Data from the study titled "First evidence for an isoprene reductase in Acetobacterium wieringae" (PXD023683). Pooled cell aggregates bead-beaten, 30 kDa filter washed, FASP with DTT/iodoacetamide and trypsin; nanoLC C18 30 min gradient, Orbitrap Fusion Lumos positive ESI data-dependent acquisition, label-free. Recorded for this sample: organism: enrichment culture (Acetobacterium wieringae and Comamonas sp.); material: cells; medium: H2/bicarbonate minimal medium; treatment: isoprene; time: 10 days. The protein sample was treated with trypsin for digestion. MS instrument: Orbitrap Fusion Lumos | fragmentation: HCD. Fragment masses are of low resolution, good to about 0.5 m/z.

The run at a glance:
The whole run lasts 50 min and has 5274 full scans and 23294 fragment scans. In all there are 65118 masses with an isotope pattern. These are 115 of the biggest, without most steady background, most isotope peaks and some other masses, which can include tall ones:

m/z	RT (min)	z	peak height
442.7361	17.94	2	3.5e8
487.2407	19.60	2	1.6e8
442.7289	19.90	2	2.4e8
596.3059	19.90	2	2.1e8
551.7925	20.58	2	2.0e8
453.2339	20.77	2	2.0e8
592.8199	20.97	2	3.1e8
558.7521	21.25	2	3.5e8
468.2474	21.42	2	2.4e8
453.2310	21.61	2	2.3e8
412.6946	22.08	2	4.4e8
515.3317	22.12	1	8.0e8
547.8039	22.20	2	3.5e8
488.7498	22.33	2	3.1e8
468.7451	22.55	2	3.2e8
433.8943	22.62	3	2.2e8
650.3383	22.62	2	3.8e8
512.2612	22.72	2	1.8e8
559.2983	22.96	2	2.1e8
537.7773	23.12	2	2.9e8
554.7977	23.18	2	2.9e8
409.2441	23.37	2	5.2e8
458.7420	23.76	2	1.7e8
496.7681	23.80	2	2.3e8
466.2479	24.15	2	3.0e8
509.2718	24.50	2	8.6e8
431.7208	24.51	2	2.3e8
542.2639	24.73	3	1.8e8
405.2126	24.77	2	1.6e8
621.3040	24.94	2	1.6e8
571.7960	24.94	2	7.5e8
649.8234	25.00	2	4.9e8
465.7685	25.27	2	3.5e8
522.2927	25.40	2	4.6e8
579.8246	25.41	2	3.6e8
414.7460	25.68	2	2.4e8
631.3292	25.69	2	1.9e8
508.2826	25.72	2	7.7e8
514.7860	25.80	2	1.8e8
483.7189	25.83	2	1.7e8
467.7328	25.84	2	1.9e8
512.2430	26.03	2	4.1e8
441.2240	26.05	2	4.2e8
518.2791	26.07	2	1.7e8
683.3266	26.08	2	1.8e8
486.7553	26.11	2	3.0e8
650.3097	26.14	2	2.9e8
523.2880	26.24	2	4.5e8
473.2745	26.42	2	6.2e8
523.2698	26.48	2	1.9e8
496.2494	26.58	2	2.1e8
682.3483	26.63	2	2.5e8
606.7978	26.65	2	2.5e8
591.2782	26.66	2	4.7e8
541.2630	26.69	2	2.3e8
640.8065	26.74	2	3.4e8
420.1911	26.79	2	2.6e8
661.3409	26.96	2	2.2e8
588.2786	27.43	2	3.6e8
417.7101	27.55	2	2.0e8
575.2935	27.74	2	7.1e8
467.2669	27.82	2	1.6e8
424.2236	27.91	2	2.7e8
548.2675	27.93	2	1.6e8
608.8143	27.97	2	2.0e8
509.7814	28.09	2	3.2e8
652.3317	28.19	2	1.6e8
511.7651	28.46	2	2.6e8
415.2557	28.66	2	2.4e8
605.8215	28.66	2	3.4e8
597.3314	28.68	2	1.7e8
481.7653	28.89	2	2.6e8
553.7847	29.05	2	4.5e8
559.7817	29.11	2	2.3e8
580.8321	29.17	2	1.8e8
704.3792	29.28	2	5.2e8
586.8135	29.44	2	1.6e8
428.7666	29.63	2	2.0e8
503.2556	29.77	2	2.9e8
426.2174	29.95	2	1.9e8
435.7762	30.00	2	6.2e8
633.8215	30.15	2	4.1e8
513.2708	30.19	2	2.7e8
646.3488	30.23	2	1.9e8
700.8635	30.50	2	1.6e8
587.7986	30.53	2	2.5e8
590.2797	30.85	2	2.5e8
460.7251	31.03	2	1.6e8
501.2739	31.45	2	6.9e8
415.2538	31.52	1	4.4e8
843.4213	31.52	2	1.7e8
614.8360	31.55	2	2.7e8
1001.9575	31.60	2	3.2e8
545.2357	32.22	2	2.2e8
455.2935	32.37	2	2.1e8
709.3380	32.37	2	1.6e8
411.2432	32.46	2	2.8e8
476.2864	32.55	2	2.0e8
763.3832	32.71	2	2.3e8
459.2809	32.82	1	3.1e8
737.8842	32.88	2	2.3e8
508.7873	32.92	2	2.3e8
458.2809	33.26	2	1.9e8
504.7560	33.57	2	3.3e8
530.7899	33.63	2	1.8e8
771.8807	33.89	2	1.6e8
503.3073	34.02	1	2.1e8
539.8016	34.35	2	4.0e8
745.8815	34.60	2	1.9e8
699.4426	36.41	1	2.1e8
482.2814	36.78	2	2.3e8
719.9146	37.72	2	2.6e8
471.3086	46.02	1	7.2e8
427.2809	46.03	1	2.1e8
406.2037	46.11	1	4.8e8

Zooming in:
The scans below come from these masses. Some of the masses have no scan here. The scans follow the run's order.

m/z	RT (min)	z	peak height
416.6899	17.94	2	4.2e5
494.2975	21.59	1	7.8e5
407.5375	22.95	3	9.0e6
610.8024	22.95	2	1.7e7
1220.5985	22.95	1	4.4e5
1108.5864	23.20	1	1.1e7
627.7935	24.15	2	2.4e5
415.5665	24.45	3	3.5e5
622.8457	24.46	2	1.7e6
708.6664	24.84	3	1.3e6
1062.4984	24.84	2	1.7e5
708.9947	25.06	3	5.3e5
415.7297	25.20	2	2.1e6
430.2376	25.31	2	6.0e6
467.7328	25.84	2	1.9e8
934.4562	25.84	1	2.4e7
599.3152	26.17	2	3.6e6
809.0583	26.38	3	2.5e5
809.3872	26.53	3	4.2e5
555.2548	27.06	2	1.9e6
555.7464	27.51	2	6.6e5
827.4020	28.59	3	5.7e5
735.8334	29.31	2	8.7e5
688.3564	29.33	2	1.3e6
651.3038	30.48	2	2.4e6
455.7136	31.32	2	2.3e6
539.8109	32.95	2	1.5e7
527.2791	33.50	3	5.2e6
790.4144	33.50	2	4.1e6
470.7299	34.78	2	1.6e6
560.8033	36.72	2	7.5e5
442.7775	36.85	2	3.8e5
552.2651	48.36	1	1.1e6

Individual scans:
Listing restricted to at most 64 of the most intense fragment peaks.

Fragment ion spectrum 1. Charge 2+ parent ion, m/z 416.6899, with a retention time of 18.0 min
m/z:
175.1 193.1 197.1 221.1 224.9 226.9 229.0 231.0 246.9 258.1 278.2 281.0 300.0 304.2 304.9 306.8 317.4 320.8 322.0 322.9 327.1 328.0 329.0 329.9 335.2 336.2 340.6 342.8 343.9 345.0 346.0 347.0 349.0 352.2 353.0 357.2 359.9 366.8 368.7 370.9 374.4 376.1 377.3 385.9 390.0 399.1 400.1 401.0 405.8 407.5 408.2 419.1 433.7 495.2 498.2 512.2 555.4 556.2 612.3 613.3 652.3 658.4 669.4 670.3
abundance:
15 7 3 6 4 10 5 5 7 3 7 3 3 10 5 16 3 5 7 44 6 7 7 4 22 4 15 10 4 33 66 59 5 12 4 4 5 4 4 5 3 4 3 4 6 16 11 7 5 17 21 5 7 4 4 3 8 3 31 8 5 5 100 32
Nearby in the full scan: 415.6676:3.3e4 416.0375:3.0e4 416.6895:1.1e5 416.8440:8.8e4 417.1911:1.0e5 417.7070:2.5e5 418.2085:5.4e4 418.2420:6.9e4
Peak assignments: 175.1 [y1 +R]; 304.2 [y2 +E]; 498.2 [y4 +GH]; 555.4 [y5 +G]; 612.3 [y6 +G]; 306.8 [y6++]; 669.4 [y7 +G]; 221.1 [b2 +YG]; 658.4 [b7]; 652.3 [y7-NH3]; 193.1 [a2]; 335.2 [b4 or y7++]; 556.2 [y5 13C]; 613.3 [y6 13C]; 670.3 [y7 13C]
Possible peptides:
- YGGGGHER (prob. 0.95)

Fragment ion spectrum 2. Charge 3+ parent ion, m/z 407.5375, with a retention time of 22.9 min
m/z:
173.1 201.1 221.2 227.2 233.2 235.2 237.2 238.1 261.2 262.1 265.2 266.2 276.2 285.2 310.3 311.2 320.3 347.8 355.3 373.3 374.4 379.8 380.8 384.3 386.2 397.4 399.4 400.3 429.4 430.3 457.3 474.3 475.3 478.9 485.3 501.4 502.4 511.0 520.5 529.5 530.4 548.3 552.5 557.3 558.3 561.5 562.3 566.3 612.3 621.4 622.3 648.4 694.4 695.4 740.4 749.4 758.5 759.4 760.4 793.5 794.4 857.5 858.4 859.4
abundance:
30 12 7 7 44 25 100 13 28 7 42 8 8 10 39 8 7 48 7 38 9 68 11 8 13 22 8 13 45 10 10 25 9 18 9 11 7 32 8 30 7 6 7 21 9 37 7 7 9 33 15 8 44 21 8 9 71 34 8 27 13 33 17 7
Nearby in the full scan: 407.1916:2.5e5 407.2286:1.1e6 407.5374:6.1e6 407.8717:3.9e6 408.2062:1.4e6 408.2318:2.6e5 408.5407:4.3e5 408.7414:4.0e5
Peak assignments: 276.2 [y2 +EK]; 373.3 [y3 +P]; 474.3 [y4 +T]; 621.4 [y5 +M[Oxidation]]; 758.5 [y6 +H]; 379.8 [y6++]; 857.5 [y7 +V]; 429.4 [y7++]; 511.0 [y8++ +Y]; 561.5 [y9++ +T]; 201.1 [b2 +VT]; 355.3 [y3-H2O]; 457.3 [y4-NH3]; 552.5 [y9-H2O++]; 173.1 [a2]; 475.3 [y4 13C]; 622.3 [y5 13C]; 759.4 [y6 13C]; 858.4 [y7 13C]
Possible peptides:
- VTYVHM[Oxidation]TPEK (prob. 0.99)

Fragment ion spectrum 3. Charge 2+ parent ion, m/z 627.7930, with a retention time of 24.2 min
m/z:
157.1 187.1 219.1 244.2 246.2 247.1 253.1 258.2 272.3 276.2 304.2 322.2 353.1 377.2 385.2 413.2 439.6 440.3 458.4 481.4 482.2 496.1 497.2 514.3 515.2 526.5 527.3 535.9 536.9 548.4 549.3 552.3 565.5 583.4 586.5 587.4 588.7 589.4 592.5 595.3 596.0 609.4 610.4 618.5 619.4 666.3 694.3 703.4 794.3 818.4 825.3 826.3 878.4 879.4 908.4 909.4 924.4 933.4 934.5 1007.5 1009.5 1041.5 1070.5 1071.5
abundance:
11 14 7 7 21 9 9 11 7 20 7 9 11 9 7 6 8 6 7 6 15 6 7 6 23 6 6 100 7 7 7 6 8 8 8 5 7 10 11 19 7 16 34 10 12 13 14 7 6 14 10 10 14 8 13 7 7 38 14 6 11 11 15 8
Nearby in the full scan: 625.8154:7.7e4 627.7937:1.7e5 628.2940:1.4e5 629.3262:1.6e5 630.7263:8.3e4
Peak assignments: 246.2 [y2 +VK]; 377.2 [y3 +M]; 589.4 [y5 +PD]; 703.4 [y6 +N]; 818.4 [y7 +D]; 933.4 [y8 +D]; 1070.5 [y9 +H]; 535.9 [y9++]; 592.5 [y10++ +I]; 322.2 [b3 +AIH]; 552.3 [b5 +DD]; 666.3 [b6 +N]; 878.4 [b8 +PD]; 1009.5 [b9 +M]; 304.2 [b3-H2O]; 157.1 [a2]; 879.4 [b8 13C]; 934.5 [y8 13C]; 1071.5 [y9 13C]
Possible peptides:
- AIHDDNPDMVK (prob. 0.99)

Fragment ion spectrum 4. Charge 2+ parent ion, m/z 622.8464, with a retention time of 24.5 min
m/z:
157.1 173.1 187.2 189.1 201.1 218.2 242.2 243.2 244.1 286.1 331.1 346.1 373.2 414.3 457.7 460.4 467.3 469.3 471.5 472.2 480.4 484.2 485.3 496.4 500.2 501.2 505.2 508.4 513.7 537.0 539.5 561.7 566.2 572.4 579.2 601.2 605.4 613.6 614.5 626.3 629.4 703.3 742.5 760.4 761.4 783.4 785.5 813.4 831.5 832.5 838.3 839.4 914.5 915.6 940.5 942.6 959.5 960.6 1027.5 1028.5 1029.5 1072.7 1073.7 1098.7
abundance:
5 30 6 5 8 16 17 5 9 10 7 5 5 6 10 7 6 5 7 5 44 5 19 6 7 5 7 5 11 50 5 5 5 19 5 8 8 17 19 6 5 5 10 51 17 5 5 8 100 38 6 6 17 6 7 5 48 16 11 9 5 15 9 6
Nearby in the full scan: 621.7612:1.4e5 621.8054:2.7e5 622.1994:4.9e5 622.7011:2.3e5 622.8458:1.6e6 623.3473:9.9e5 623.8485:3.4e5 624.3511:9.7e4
Peak assignments: 218.2 [y2 +AK]; 331.1 [y3 +L]; 460.4 [y4 +E]; 703.3 [y6 +NE]; 760.4 [y7 +G]; 831.5 [y8 +A]; 959.5 [y9 +K]; 480.4 [y9++]; 1072.7 [y10 +L]; 537.0 [y10++]; 572.4 [y11++ +A]; 173.1 [b2 +TA]; 286.1 [b3 +L]; 414.3 [b4 +K]; 485.3 [b5 +A]; 785.5 [b8 +GNE]; 914.5 [b9 +E]; 457.7 [b9++]; 1027.5 [b10 +L]; 201.1 [y2-NH3]; 813.4 [y8-H2O]; 942.6 [y9-NH3]; 467.3 [b5-H2O]; 613.6 [precursor-H2O++]; 761.4 [y7 13C]; 832.5 [y8 13C]; 915.6 [b9 13C]; 960.6 [y9 13C]; 1028.5 [b10 13C]; 1073.7 [y10 13C]
Possible peptides:
- TALKAGNEELAK (prob. 0.99)

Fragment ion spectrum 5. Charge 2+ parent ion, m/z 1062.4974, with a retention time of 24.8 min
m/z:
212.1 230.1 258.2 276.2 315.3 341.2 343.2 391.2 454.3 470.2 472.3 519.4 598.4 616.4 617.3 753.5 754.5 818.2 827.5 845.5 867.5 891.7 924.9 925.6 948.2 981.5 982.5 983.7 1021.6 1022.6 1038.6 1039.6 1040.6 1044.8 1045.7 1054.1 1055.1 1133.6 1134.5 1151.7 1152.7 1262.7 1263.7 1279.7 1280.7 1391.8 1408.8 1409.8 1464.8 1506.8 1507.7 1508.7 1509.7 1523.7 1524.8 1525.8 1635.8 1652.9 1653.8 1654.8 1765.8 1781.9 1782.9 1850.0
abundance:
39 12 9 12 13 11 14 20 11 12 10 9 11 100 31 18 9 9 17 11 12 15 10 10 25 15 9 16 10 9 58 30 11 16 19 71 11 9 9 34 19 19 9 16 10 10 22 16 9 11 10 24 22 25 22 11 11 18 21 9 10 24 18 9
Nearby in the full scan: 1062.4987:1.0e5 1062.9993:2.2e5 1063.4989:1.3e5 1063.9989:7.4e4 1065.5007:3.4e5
Peak assignments: 276.2 [y2 +EK]; 391.2 [y3 +D]; 519.4 [y4 +K]; 616.4 [y5 +P]; 753.5 [y6 +H]; 867.5 [y7 +N]; 981.5 [y8 +N]; 1038.6 [y9 +G]; 1151.7 [y10 +L]; 1279.7 [y11 +Q]; 1408.8 [y12 +E]; 1523.7 [y13 +D]; 1652.9 [y14 +E]; 1781.9 [y15 +E]; 891.7 [y15++]; 948.2 [y16++ +L]; 983.7 [y17++ +A]; 230.1 [b3 +GTA]; 343.2 [b4 +L]; 472.3 [b5 +E]; 845.5 [b8 +EDE]; 1508.7 [b14]; 258.2 [y2-H2O]; 598.4 [y5-H2O]; 1021.6 [y9-NH3]; 1133.6 [y10-H2O]; 1262.7 [y11-NH3]; 1391.8 [y12-NH3]; 1506.8 [y13-NH3]; 1635.8 [y14-NH3]; 212.1 [b3-H2O]; 454.3 [b5-H2O]; 315.3 [a4]; 617.3 [y5 13C]; 754.5 [y6 13C]; 982.5 [y8 13C]; 1039.6 [y9 13C]; 1152.7 [y10 13C]; 1263.7 [y11-NH3 13C]; 1280.7 [y11 13C]; 1409.8 [y12 13C]; 1507.7 [y13-NH3 13C]; 1509.7 [b14 13C]; 1524.8 [y13 13C]; 1653.8 [y14 13C]; 1782.9 [y15 13C]
Possible peptides:
- GTALEEDEQLGNNHPKDEK (prob. 0.99)

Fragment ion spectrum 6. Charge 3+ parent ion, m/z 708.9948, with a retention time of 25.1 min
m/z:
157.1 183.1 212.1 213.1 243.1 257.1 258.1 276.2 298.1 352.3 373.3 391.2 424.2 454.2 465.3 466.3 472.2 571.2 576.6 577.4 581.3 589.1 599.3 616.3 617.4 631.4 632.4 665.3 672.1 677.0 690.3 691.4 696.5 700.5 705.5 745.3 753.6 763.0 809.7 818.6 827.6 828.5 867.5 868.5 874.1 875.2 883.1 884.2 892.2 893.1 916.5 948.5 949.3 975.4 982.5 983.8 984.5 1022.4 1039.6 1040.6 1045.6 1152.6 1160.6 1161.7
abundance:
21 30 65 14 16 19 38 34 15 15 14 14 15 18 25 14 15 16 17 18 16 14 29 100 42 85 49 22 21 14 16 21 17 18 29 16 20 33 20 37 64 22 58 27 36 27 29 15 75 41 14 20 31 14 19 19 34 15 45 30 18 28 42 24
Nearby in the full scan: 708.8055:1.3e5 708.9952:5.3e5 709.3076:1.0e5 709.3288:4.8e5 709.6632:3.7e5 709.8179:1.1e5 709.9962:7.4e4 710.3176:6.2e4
Against scan 5, this peptide measures about 0.98 Da heavier. Shared peaks include scan 5's b5, y2, y3, y5, y7 and y16++.
Peak assignments: 276.2 [y2 +EK]; 391.2 [y3 +D]; 616.3 [y5 +PK]; 867.5 [y7 +NH]; 982.5 [y8 +N[Deamidated]]; 1039.6 [y9 +G]; 1152.6 [y10 +L]; 705.5 [y12++ +EQ]; 763.0 [y13++ +D]; 827.6 [y14++ +E]; 892.2 [y15++ +E]; 948.5 [y16++ +L]; 690.3 [y18+++ +TA]; 472.2 [b5]; 599.3 [y5-NH3]; 696.5 [y12-H2O++]; 883.1 [y15-H2O++]; 212.1 [b3-H2O]; 454.2 [b5-H2O]; 916.5 [b17-H2O++]; 617.4 [y5 13C]; 868.5 [y7 13C]; 1040.6 [y9 13C]
Possible peptides:
- GTALEEDEQLGN[Deamidated]NHPKDEK (prob. 0.50)
- GTALEEDEQLGNN[Deamidated]HPKDEK (prob. 0.45)
Positional isomers that this scan does not fully resolve.

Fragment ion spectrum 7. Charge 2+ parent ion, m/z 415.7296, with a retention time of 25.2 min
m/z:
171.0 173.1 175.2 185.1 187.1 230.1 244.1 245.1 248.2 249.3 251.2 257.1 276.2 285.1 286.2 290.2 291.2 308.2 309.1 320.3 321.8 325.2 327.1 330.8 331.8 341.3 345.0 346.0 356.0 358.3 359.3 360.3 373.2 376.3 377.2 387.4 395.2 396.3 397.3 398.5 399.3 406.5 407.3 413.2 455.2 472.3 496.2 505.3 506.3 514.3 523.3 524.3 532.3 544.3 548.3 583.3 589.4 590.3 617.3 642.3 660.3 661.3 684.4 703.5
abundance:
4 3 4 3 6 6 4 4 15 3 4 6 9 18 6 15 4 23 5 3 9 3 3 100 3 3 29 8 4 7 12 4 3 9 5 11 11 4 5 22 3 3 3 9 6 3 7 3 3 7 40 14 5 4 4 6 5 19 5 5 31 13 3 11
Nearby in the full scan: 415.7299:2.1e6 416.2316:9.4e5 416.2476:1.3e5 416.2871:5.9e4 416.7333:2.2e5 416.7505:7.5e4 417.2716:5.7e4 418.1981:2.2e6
Peak assignments: 248.2 [y2 +TK]; 376.3 [y3 +Q]; 523.3 [y4 +F]; 660.3 [y5 +H]; 330.8 [y5++]; 387.4 [y6++ +L]; 308.2 [b3 +GLH]; 455.2 [b4 +F]; 583.3 [b5 +Q]; 684.4 [b6 +T]; 230.1 [y2-H2O]; 358.3 [y3-H2O]; 359.3 [y3-NH3]; 505.3 [y4-H2O]; 642.3 [y5-H2O]; 290.2 [b3-H2O]; 360.3 [y3-NH3 13C]; 524.3 [y4 13C]; 661.3 [y5 13C]
Possible peptides:
- GLHFQTK (prob. 0.99)

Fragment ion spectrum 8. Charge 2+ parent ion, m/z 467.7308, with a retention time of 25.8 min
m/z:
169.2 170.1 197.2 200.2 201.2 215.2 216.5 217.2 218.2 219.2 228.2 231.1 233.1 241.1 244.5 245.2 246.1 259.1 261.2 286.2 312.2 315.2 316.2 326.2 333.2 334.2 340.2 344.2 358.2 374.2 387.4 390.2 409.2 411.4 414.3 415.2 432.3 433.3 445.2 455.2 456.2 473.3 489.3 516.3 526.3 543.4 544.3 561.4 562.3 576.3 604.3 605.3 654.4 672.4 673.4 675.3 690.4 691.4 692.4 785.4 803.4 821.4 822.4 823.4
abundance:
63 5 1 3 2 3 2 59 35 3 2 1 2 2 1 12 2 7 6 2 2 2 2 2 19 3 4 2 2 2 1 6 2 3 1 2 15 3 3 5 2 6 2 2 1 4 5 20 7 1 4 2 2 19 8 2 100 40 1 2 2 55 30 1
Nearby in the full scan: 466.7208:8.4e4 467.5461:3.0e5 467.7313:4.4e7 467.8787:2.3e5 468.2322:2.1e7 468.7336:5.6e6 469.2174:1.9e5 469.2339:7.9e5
Peak assignments: 333.2 [y3 +DAK]; 432.3 [y4 +V]; 561.4 [y5 +E]; 690.4 [y6 +E]; 821.4 [y7 +M]; 411.4 [y7++]; 245.2 [b2 +LM]; 374.2 [b3 +E]; 200.2 [y2-H2O]; 543.4 [y5-H2O]; 544.3 [y5-NH3]; 672.4 [y6-H2O]; 217.2 [a2]; 433.3 [y4 13C]; 562.3 [y5 13C]; 691.4 [y6 13C]; 822.4 [y7 13C]
Possible peptides:
- LMEEVDAK (prob. 0.99)

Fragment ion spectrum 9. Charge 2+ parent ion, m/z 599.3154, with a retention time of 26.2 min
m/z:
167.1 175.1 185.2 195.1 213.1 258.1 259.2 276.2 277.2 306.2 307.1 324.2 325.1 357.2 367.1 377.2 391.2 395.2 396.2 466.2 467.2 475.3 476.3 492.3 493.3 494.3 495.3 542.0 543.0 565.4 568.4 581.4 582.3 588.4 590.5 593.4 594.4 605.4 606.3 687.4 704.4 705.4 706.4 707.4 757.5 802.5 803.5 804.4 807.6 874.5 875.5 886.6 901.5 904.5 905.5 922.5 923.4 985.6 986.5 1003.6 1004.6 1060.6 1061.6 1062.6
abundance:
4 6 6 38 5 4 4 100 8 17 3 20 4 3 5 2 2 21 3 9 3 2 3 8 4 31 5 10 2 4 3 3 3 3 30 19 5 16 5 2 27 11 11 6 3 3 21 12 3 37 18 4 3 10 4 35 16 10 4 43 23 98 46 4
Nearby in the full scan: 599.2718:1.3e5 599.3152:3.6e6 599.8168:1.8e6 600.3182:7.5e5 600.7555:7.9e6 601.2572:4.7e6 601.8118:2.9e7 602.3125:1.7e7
Peak assignments: 175.1 [y1 +R]; 276.2 [y2 +T]; 391.2 [y3 +D]; 492.3 [y4 +T]; 605.4 [y5 +L]; 704.4 [y6 +V]; 803.5 [y7 +V]; 874.5 [y8 +A]; 1003.6 [y9 +E]; 1060.6 [y10 +G]; 195.1 [b2 +HG]; 324.2 [b3 +E]; 395.2 [b4 +A]; 494.3 [b5 +V]; 593.4 [b6 +V]; 706.4 [b7 +L]; 807.6 [b8 +T]; 922.5 [b9 +D]; 258.1 [y2-H2O]; 259.2 [y2-NH3]; 475.3 [y4-NH3]; 588.4 [y5-NH3]; 687.4 [y6-NH3]; 985.6 [y9-H2O]; 306.2 [b3-H2O]; 377.2 [b4-H2O]; 476.3 [b5-H2O]; 904.5 [b9-H2O]; 167.1 [a2]; 367.1 [a4]; 466.2 [a5]; 565.4 [a6]; 590.5 [precursor-H2O++]; 396.2 [b4 13C]; 495.3 [b5 13C]; 594.4 [b6 13C]; 606.3 [y5 13C]; 705.4 [y6 13C]; 707.4 [b7 13C]; 804.4 [y7 13C]; 875.5 [y8 13C]; 905.5 [b9-H2O 13C]; 923.4 [b9 13C]; 1004.6 [y9 13C]; 1061.6 [y10 13C]
Possible peptides:
- HGEAVVLTDTR (prob. 0.99)

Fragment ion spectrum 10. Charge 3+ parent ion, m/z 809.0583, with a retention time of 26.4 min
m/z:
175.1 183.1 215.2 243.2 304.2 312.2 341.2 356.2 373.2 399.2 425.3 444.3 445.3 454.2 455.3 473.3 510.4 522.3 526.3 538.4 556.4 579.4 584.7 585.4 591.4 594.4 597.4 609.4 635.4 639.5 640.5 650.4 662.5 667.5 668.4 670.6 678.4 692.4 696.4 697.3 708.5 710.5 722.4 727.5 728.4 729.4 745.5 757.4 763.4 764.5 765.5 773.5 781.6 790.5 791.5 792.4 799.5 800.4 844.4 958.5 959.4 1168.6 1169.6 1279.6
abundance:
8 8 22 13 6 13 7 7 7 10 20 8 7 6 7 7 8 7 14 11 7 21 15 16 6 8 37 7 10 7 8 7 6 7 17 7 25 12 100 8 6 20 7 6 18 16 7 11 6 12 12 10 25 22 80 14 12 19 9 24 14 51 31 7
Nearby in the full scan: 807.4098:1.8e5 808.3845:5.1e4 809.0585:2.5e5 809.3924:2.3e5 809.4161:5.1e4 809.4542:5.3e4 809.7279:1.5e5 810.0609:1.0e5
Peak assignments: 399.2 [y3 +HDK]; 585.4 [y5 +SV]; 757.4 [y7 +GD]; 844.4 [y8 +S]; 958.5 [y9 +N]; 1168.6 [y11 +PI]; 584.7 [y11++]; 243.2 [b2 +EI]; 356.2 [b3 +I]; 728.4 [b7]; 791.5 [b15++]; 1279.6 [y12-NH3]; 425.3 [b4-H2O]; 710.5 [b7-H2O]; 556.4 [b11-H2O++]; 215.2 [a2]; 959.4 [y9 13C]; 1169.6 [y11 13C]
Possible peptides:
- EIISNNGQTTAQPINSGDSVHDK (prob. 0.90)

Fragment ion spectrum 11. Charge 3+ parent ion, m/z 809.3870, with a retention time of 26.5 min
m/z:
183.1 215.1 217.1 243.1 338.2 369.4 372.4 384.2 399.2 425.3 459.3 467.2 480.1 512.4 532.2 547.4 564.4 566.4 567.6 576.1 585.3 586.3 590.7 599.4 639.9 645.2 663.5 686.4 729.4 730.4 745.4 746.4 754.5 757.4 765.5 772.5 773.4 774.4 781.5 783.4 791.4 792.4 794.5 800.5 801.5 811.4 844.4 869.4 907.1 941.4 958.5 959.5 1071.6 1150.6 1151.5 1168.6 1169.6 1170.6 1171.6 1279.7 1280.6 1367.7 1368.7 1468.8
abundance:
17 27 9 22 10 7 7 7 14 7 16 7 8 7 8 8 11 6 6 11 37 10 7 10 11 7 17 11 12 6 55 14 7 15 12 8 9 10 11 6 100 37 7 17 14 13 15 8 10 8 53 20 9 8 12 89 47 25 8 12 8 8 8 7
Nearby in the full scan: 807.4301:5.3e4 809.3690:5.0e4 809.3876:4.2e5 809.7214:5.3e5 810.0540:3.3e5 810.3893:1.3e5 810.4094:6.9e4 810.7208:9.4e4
Compared with scan 10, this peptide measures about 0.99 Da heavier. Recurring here: that scan's b2, b15++, y3, y5, y7, y8 and y11.
Peak assignments: 399.2 [y3 +HDK]; 585.3 [y5 +SV]; 757.4 [y7 +GD]; 844.4 [y8 +S]; 1071.6 [y10 +IN]; 1168.6 [y11 +P]; 1367.7 [y13 +AQ]; 243.1 [b2 +EI]; 729.4 [b7]; 791.4 [b15++]; 1150.6 [y11-H2O]; 1151.5 [y11-NH3]; 639.9 [y12-H2O++]; 338.2 [b3-H2O]; 425.3 [b4-H2O]; 215.1 [a2]; 958.5 [y9 or b9]; 586.3 [y5 13C]; 730.4 [b7 13C]; 1169.6 [y11 13C]; 1368.7 [y13 13C]
Possible peptides:
- EIISNN[Deamidated]GQTTAQPINSGDSVHDK (prob. 0.75)
- EIISN[Deamidated]NGQTTAQPINSGDSVHDK (prob. 0.15)
Positional isomers that this scan does not fully resolve.

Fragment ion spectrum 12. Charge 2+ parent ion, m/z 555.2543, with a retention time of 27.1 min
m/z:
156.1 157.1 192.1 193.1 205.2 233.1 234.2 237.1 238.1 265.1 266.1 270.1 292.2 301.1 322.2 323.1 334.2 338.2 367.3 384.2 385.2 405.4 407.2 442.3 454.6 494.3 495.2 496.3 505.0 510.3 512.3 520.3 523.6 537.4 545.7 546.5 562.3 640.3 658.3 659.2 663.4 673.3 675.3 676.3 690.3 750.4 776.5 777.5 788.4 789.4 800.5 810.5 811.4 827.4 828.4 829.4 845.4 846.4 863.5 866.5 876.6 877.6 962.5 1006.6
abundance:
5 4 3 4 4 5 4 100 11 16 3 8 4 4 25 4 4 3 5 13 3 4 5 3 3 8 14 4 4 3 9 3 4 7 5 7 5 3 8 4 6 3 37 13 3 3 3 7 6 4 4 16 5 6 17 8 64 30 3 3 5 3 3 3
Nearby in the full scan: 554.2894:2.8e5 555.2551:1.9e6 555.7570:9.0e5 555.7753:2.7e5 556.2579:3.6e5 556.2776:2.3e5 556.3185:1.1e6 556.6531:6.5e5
Peak assignments: 156.1 [y1 +H]; 270.1 [y2 +N]; 384.2 [y3 +N]; 512.3 [y4 +Q]; 675.3 [y5 +Y]; 338.2 [y5++]; 788.4 [y6 +L]; 845.4 [y7 +G]; 265.1 [b2 +TY]; 322.2 [b3 +G]; 494.3 [y4-H2O]; 495.2 [y4-NH3]; 658.3 [y5-NH3]; 827.4 [y7-H2O]; 828.4 [y7-NH3]; 237.1 [a2]; 385.2 [y3 13C]; 496.3 [y4-NH3 13C]; 659.2 [y5-NH3 13C]; 676.3 [y5 13C]; 829.4 [y7-NH3 13C]; 846.4 [y7 13C]
Possible peptides:
- TYGLYQNNH (prob. 0.99)

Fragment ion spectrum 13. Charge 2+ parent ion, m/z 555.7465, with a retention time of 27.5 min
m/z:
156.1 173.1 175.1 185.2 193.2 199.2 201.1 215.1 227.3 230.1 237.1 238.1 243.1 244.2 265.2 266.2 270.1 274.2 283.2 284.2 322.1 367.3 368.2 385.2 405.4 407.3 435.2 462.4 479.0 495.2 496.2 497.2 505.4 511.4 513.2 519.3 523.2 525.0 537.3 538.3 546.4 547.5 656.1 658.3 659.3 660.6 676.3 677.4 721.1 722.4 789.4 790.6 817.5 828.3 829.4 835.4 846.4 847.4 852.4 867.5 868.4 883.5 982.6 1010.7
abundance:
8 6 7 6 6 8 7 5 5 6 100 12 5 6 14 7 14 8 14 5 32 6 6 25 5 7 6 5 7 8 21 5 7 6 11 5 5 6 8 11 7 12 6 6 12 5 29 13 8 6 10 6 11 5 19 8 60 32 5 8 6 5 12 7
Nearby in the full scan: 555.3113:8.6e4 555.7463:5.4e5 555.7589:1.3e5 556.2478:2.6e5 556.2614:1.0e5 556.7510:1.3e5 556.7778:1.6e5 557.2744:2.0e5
Against scan 12, this peptide measures about 0.98 Da heavier. The peaks in common include that scan's b2, b3, y1 and y2.
Peak assignments: 156.1 [y1 +H]; 270.1 [y2 +N]; 385.2 [y3 +N[Deamidated]]; 513.2 [y4 +Q]; 676.3 [y5 +Y]; 789.4 [y6 +L]; 846.4 [y7 +G]; 505.4 [y8++ +Y]; 265.2 [b2 +TY]; 322.1 [b3 +G]; 435.2 [b4 +L]; 495.2 [y4-H2O]; 496.2 [y4-NH3]; 658.3 [y5-H2O]; 659.3 [y5-NH3]; 829.4 [y7-NH3]; 237.1 [a2]; 497.2 [y4-NH3 13C]; 677.4 [y5 13C]; 847.4 [y7 13C]
Possible peptides:
- TYGLYQN[Deamidated]NH (prob. 0.85)
- TYGLYQNN[Deamidated]H (prob. 0.10)
Positional isomers that this scan does not fully resolve.

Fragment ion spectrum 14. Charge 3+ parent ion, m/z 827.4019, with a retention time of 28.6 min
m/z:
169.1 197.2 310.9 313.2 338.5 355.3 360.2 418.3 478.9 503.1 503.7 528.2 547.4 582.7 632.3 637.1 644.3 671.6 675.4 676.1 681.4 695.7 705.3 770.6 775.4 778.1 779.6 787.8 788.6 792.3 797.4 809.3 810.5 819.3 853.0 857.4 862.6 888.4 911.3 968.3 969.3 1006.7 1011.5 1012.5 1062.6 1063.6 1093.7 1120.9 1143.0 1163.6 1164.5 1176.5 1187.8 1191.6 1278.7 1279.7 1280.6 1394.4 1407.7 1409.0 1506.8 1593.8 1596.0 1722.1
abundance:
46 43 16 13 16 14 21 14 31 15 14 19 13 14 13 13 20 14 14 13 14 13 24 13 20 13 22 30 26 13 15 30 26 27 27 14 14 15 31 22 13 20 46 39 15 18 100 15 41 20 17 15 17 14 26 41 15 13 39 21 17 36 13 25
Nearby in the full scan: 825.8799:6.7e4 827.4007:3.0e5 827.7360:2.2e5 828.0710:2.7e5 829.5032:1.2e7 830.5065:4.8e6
Peak assignments: 418.3 [y4]; 547.4 [y5 +E]; 675.4 [y6 +K]; 338.5 [y6++]; 1062.6 [y11]; 1163.6 [y12 +T]; 582.7 [y12++]; 1278.7 [y13 +D]; 1407.7 [y14 +E]; 1506.8 [y15 +V]; 1593.8 [y16 +S]; 797.4 [y16++]; 911.3 [y18++ +VQ]; 968.3 [y20++ +GG]; 1011.5 [y21++ +S]; 1143.0 [y23++ +VY]; 1191.6 [y24++ +P]; 197.2 [b2 +VP]; 313.2 [y3-H2O]; 169.1 [a2]; 1164.5 [y12 13C]
Possible peptides:
- VPVYSGGVQSVEDTGGSGEKESVGR (prob. 0.99)

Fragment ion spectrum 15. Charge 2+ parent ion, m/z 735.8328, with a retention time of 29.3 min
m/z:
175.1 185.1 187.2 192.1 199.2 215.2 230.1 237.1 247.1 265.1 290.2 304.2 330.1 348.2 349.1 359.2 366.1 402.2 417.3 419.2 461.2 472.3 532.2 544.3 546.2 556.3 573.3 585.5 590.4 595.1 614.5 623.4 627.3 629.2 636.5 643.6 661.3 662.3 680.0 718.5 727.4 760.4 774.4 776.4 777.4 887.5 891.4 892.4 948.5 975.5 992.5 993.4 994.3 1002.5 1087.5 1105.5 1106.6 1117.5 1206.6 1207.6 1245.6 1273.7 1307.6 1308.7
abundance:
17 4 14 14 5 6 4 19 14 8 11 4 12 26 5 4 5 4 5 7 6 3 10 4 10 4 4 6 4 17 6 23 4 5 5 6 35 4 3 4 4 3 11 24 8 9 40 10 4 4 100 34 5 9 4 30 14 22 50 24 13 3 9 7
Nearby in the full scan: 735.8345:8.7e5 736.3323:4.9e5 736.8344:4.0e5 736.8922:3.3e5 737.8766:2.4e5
Peak assignments: 175.1 [y1 +R]; 290.2 [y2 +D]; 419.2 [y3 +E]; 532.2 [y4 +I]; 661.3 [y5 +E]; 776.4 [y6 +D]; 891.4 [y7 +D]; 992.5 [y8 +T]; 1105.5 [y9 +L]; 1206.6 [y10 +T]; 1307.6 [y11 +T]; 265.1 [b2 +YT]; 366.1 [b3 +T]; 402.2 [y3-NH3]; 975.5 [y8-NH3]; 1087.5 [y9-H2O]; 544.3 [y9-H2O++]; 247.1 [b2-H2O]; 348.2 [b3-H2O]; 461.2 [b4-H2O]; 237.1 [a2]; 662.3 [y5 13C]; 777.4 [y6 13C]; 892.4 [y7 13C]; 993.4 [y8 13C]; 1106.6 [y9 13C]; 1207.6 [y10 13C]; 1308.7 [y11 13C]
Possible peptides:
- YTTLTDDEIEDR (prob. 0.99)

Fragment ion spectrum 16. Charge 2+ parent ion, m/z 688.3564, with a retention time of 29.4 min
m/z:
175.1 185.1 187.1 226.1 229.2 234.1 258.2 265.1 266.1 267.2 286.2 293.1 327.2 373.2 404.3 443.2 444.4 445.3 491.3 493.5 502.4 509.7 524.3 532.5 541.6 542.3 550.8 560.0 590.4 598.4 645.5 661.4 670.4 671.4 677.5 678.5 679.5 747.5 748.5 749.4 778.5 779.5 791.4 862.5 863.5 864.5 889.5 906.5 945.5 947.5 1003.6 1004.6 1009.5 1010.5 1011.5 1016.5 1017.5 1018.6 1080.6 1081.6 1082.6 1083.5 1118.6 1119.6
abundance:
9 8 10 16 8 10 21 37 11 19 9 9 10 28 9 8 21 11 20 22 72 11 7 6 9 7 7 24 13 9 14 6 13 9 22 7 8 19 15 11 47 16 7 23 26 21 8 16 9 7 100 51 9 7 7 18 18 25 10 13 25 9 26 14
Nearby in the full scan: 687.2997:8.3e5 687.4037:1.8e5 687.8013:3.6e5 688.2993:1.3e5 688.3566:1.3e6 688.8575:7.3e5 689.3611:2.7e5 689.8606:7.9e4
Peak assignments: 234.1 [y2 +SK]; 404.3 [y4 +GL]; 491.3 [y5 +S]; 590.4 [y6 +V]; 677.5 [y7 +S]; 778.5 [y8 +T]; 906.5 [y9 +Q]; 1003.6 [y10 +P]; 502.4 [y10++]; 1118.6 [y11 +D]; 560.0 [y11++]; 258.2 [b3 +SGI]; 373.2 [b4 +D]; 598.4 [b6 +PQ]; 889.5 [y9-NH3]; 550.8 [y11-H2O++]; 679.5 [precursor-H2O++]; 678.5 [y7 13C]; 779.5 [y8 13C]; 1004.6 [y10 13C]; 1119.6 [y11 13C]
Possible peptides:
- SGIDPQTSVSGLSK (prob. 0.99)

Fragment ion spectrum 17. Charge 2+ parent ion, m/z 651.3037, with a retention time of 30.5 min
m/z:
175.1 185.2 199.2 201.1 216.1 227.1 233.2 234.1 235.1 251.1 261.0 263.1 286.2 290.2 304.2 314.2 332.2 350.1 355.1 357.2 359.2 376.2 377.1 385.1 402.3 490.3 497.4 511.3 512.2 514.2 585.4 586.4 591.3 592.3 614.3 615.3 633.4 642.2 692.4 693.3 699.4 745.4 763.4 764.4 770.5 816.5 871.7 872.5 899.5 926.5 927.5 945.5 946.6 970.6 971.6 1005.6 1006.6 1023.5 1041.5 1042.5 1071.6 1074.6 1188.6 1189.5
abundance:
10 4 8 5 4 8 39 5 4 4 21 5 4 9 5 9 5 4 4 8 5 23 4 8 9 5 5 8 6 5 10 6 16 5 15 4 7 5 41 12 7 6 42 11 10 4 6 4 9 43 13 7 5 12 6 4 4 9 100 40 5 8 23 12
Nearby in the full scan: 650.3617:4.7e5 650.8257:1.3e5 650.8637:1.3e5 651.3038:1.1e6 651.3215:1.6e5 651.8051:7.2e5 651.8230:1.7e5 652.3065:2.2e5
Peak assignments: 175.1 [y1 +R]; 290.2 [y2 +D]; 490.3 [y4 +AE]; 591.3 [y5 +T]; 692.4 [y6 +T]; 763.4 [y7 +A]; 926.5 [y8 +Y]; 1041.5 [y9 +D]; 1188.6 [y10 +F]; 376.2 [b3 +IFD]; 402.3 [y3-NH3]; 745.4 [y7-H2O]; 1023.5 [y9-H2O]; 359.2 [b3-NH3]; 233.2 [a2]; 511.3 [a4]; 377.1 [b3 13C]; 764.4 [y7 13C]; 927.5 [y8 13C]; 1042.5 [y9 13C]; 1189.5 [y10 13C]
Possible peptides:
- IFDYATTAEDR (prob. 0.99)

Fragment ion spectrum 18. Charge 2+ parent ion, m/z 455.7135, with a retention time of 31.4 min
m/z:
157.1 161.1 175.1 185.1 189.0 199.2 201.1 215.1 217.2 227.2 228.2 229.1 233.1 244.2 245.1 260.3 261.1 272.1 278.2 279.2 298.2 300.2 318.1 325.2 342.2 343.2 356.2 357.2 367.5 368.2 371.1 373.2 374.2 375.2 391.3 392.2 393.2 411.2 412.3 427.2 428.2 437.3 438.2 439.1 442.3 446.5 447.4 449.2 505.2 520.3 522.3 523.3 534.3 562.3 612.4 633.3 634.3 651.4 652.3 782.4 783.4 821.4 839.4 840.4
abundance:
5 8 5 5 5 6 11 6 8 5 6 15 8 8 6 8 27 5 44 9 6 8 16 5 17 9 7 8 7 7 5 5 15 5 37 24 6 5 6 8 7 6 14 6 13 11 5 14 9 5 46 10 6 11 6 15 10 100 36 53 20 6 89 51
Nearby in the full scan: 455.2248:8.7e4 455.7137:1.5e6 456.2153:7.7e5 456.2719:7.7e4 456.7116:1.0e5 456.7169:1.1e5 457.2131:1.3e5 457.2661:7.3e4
Peak assignments: 278.2 [y2 +MK]; 391.3 [y3 +I]; 522.3 [y4 +M]; 651.4 [y5 +E]; 782.4 [y6 +M]; 839.4 [y7 +G]; 520.3 [b5]; 633.3 [b6 +I]; 261.1 [y2-NH3]; 373.2 [y3-H2O]; 374.2 [y3-NH3]; 821.4 [y7-H2O]; 375.2 [y3-NH3 13C]; 523.3 [y4 13C]; 652.3 [y5 13C]; 783.4 [y6 13C]; 840.4 [y7 13C]
Possible peptides:
- AGMEMIMK (prob. 0.99)

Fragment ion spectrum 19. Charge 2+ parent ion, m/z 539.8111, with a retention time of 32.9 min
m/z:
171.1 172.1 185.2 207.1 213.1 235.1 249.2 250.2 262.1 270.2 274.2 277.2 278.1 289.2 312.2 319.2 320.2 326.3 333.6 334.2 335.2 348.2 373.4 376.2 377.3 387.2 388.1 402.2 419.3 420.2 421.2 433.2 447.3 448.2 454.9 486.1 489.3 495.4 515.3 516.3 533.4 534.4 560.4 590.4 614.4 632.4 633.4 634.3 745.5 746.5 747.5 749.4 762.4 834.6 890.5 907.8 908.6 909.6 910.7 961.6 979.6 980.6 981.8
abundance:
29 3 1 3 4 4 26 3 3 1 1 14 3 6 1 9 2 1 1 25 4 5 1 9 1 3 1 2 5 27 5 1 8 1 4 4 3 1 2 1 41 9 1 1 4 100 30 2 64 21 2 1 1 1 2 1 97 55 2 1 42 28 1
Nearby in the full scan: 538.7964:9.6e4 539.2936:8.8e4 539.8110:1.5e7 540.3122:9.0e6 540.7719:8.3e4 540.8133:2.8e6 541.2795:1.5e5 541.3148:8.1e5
Peak assignments: 262.1 [y2 +DK]; 319.2 [y3 +G]; 420.2 [y4 +T]; 533.4 [y5 +L]; 632.4 [y6 +V]; 745.5 [y7 +I]; 908.6 [y8 +Y]; 454.9 [y8++]; 979.6 [y9 +A]; 171.1 [b2 +VA]; 334.2 [b3 +Y]; 447.3 [b4 +I]; 515.3 [y5-H2O]; 614.4 [y6-H2O]; 419.3 [a4]; 421.2 [y4 13C]; 448.2 [b4 13C]; 534.4 [y5 13C]; 633.4 [y6 13C]; 746.5 [y7 13C]; 909.6 [y8 13C]; 980.6 [y9 13C]
Possible peptides:
- VAYIVLTGDK (prob. 0.99)

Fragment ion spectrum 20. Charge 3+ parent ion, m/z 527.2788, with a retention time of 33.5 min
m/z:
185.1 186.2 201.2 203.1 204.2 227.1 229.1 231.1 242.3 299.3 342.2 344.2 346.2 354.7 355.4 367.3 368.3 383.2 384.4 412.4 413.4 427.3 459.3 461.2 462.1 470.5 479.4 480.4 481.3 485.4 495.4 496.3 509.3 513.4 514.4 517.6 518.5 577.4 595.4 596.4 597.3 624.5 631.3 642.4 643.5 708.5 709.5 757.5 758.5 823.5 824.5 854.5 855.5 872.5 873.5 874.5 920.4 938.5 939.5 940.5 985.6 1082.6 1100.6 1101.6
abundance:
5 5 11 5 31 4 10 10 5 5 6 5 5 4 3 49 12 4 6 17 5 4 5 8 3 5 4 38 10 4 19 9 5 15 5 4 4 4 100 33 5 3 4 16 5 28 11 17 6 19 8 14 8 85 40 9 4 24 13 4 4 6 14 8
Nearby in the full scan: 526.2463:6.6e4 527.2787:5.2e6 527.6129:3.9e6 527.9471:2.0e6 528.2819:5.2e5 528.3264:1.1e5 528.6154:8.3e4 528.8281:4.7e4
Peak assignments: 204.2 [y2 +GK]; 367.3 [y3 +Y]; 480.4 [y4 +L]; 595.4 [y5 +D]; 708.5 [y6 +L]; 823.5 [y7 +D]; 938.5 [y8 +D]; 242.3 [b2 +KL]; 299.3 [b3 +G]; 412.4 [b4 +L]; 513.4 [b5 +T]; 642.4 [b6 +E]; 757.5 [b7 +D]; 872.5 [b8 +D]; 985.6 [b9 +L]; 1100.6 [b10 +D]; 186.2 [y2-H2O]; 577.4 [y5-H2O]; 495.4 [b5-H2O]; 624.5 [b6-H2O]; 854.5 [b8-H2O]; 1082.6 [b10-H2O]; 384.4 [a4]; 368.3 [y3 13C]; 413.4 [b4 13C]; 481.3 [y4 13C]; 514.4 [b5 13C]; 596.4 [y5 13C]; 643.5 [b6 13C]; 709.5 [y6 13C]; 758.5 [b7 13C]; 824.5 [y7 13C]; 855.5 [b8-H2O 13C]; 873.5 [b8 13C]; 939.5 [y8 13C]; 1101.6 [b10 13C]
Possible peptides:
- KLGLTEDDLDLYGK (prob. 0.99)

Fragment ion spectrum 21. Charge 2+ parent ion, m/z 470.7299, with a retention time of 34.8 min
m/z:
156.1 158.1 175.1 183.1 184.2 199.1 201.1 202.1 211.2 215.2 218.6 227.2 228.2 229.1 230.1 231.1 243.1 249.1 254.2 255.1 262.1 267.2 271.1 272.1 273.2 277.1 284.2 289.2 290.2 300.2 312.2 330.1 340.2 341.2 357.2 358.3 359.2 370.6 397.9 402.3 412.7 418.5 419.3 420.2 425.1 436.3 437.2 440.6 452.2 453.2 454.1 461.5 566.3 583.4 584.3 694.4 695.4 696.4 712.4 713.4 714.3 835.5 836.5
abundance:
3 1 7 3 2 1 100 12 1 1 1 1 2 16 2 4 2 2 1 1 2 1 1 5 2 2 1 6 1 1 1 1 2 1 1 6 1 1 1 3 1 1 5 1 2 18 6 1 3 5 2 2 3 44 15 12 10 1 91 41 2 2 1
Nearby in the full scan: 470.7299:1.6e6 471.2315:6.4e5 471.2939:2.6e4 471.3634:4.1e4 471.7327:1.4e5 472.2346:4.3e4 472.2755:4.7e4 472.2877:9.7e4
Peak assignments: 175.1 [y1 +R]; 289.2 [y2 +N]; 436.3 [y3 +F]; 583.4 [y4 +F]; 712.4 [y5 +E]; 229.1 [b2 +DI]; 358.3 [b3 +E]; 272.1 [y2-NH3]; 419.3 [y3-NH3]; 566.3 [y4-NH3]; 694.4 [y5-H2O]; 340.2 [b3-H2O]; 201.1 [a2]; 359.2 [b3 13C]; 420.2 [y3-NH3 13C]; 437.2 [y3 13C]; 584.3 [y4 13C]; 713.4 [y5 13C]
Possible peptides:
- DIEFFNR (prob. 0.90)

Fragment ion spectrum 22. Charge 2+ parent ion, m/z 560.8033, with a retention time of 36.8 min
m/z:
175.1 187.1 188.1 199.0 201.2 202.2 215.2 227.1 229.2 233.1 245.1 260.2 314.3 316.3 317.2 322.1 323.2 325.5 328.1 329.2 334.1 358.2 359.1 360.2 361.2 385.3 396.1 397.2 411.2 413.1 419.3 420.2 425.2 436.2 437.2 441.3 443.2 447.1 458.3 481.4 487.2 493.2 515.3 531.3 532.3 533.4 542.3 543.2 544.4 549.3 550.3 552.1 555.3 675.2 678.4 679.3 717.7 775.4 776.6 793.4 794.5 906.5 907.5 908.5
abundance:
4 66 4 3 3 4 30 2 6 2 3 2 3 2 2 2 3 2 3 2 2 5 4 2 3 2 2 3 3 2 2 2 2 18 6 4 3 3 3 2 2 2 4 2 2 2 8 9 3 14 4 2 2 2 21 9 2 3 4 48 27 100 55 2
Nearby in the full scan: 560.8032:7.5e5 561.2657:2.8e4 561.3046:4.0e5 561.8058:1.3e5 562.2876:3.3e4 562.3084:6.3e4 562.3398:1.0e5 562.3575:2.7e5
Peak assignments: 175.1 [y1 +R]; 322.1 [y2 +F]; 436.2 [y4 +GG]; 549.3 [y5 +I]; 678.4 [y6 +E]; 793.4 [y7 +D]; 906.5 [y8 +I]; 215.2 [b2 +TI]; 443.2 [b4 +ID]; 361.2 [y3-H2O]; 775.4 [y7-H2O]; 425.2 [b4-H2O]; 187.1 [a2]; 437.2 [y4 13C]; 550.3 [y5 13C]; 679.3 [y6 13C]; 794.5 [y7 13C]; 907.5 [y8 13C]
Possible peptides:
- TIIDEIGGFR (prob. 0.99)

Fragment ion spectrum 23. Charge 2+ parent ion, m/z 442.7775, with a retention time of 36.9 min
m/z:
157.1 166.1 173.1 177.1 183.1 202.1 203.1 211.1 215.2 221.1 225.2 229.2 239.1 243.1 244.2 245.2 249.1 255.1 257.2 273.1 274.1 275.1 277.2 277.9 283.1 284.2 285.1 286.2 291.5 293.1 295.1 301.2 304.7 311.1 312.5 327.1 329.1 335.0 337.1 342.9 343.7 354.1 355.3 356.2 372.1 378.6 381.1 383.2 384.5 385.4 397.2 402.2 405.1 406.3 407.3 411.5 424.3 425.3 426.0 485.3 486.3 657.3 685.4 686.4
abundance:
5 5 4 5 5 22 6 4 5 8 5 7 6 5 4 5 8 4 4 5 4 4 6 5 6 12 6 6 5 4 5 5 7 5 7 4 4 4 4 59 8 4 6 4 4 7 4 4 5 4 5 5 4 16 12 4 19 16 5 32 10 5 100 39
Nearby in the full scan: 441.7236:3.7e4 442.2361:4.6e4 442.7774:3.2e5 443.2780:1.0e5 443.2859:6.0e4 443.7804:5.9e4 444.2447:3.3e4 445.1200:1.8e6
Peak assignments: no assignments
Possible peptides: none found

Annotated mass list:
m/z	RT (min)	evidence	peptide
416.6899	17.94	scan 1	YGGGGHER
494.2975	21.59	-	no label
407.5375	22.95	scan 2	VTYVHM[Oxidation]TPEK
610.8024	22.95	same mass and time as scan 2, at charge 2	VTYVHM[Oxidation]TPEK
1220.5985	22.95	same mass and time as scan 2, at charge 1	VTYVHM[Oxidation]TPEK
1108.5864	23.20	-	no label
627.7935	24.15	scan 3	AIHDDNPDMVK
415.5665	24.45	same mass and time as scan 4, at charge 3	TALKAGNEELAK
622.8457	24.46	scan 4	TALKAGNEELAK
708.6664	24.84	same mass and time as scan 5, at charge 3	GTALEEDEQLGNNHPKDEK
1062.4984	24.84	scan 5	GTALEEDEQLGNNHPKDEK
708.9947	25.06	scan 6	GTALEEDEQLGN[Deamidated]NHPKDEK (site uncertain)
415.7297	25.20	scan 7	GLHFQTK
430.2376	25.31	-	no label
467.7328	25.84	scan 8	LMEEVDAK
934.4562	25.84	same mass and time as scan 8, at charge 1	LMEEVDAK
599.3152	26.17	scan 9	HGEAVVLTDTR
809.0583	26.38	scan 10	EIISNNGQTTAQPINSGDSVHDK
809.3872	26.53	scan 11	EIISNN[Deamidated]GQTTAQPINSGDSVHDK (site uncertain)
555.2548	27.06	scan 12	TYGLYQNNH
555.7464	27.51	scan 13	TYGLYQN[Deamidated]NH (site uncertain)
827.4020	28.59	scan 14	VPVYSGGVQSVEDTGGSGEKESVGR
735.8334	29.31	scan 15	YTTLTDDEIEDR
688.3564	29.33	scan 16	SGIDPQTSVSGLSK
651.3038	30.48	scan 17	IFDYATTAEDR
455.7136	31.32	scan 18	AGMEMIMK
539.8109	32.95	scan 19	VAYIVLTGDK
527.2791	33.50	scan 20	KLGLTEDDLDLYGK
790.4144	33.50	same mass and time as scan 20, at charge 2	KLGLTEDDLDLYGK
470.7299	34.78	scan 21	DIEFFNR
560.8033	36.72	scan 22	TIIDEIGGFR
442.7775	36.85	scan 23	no label
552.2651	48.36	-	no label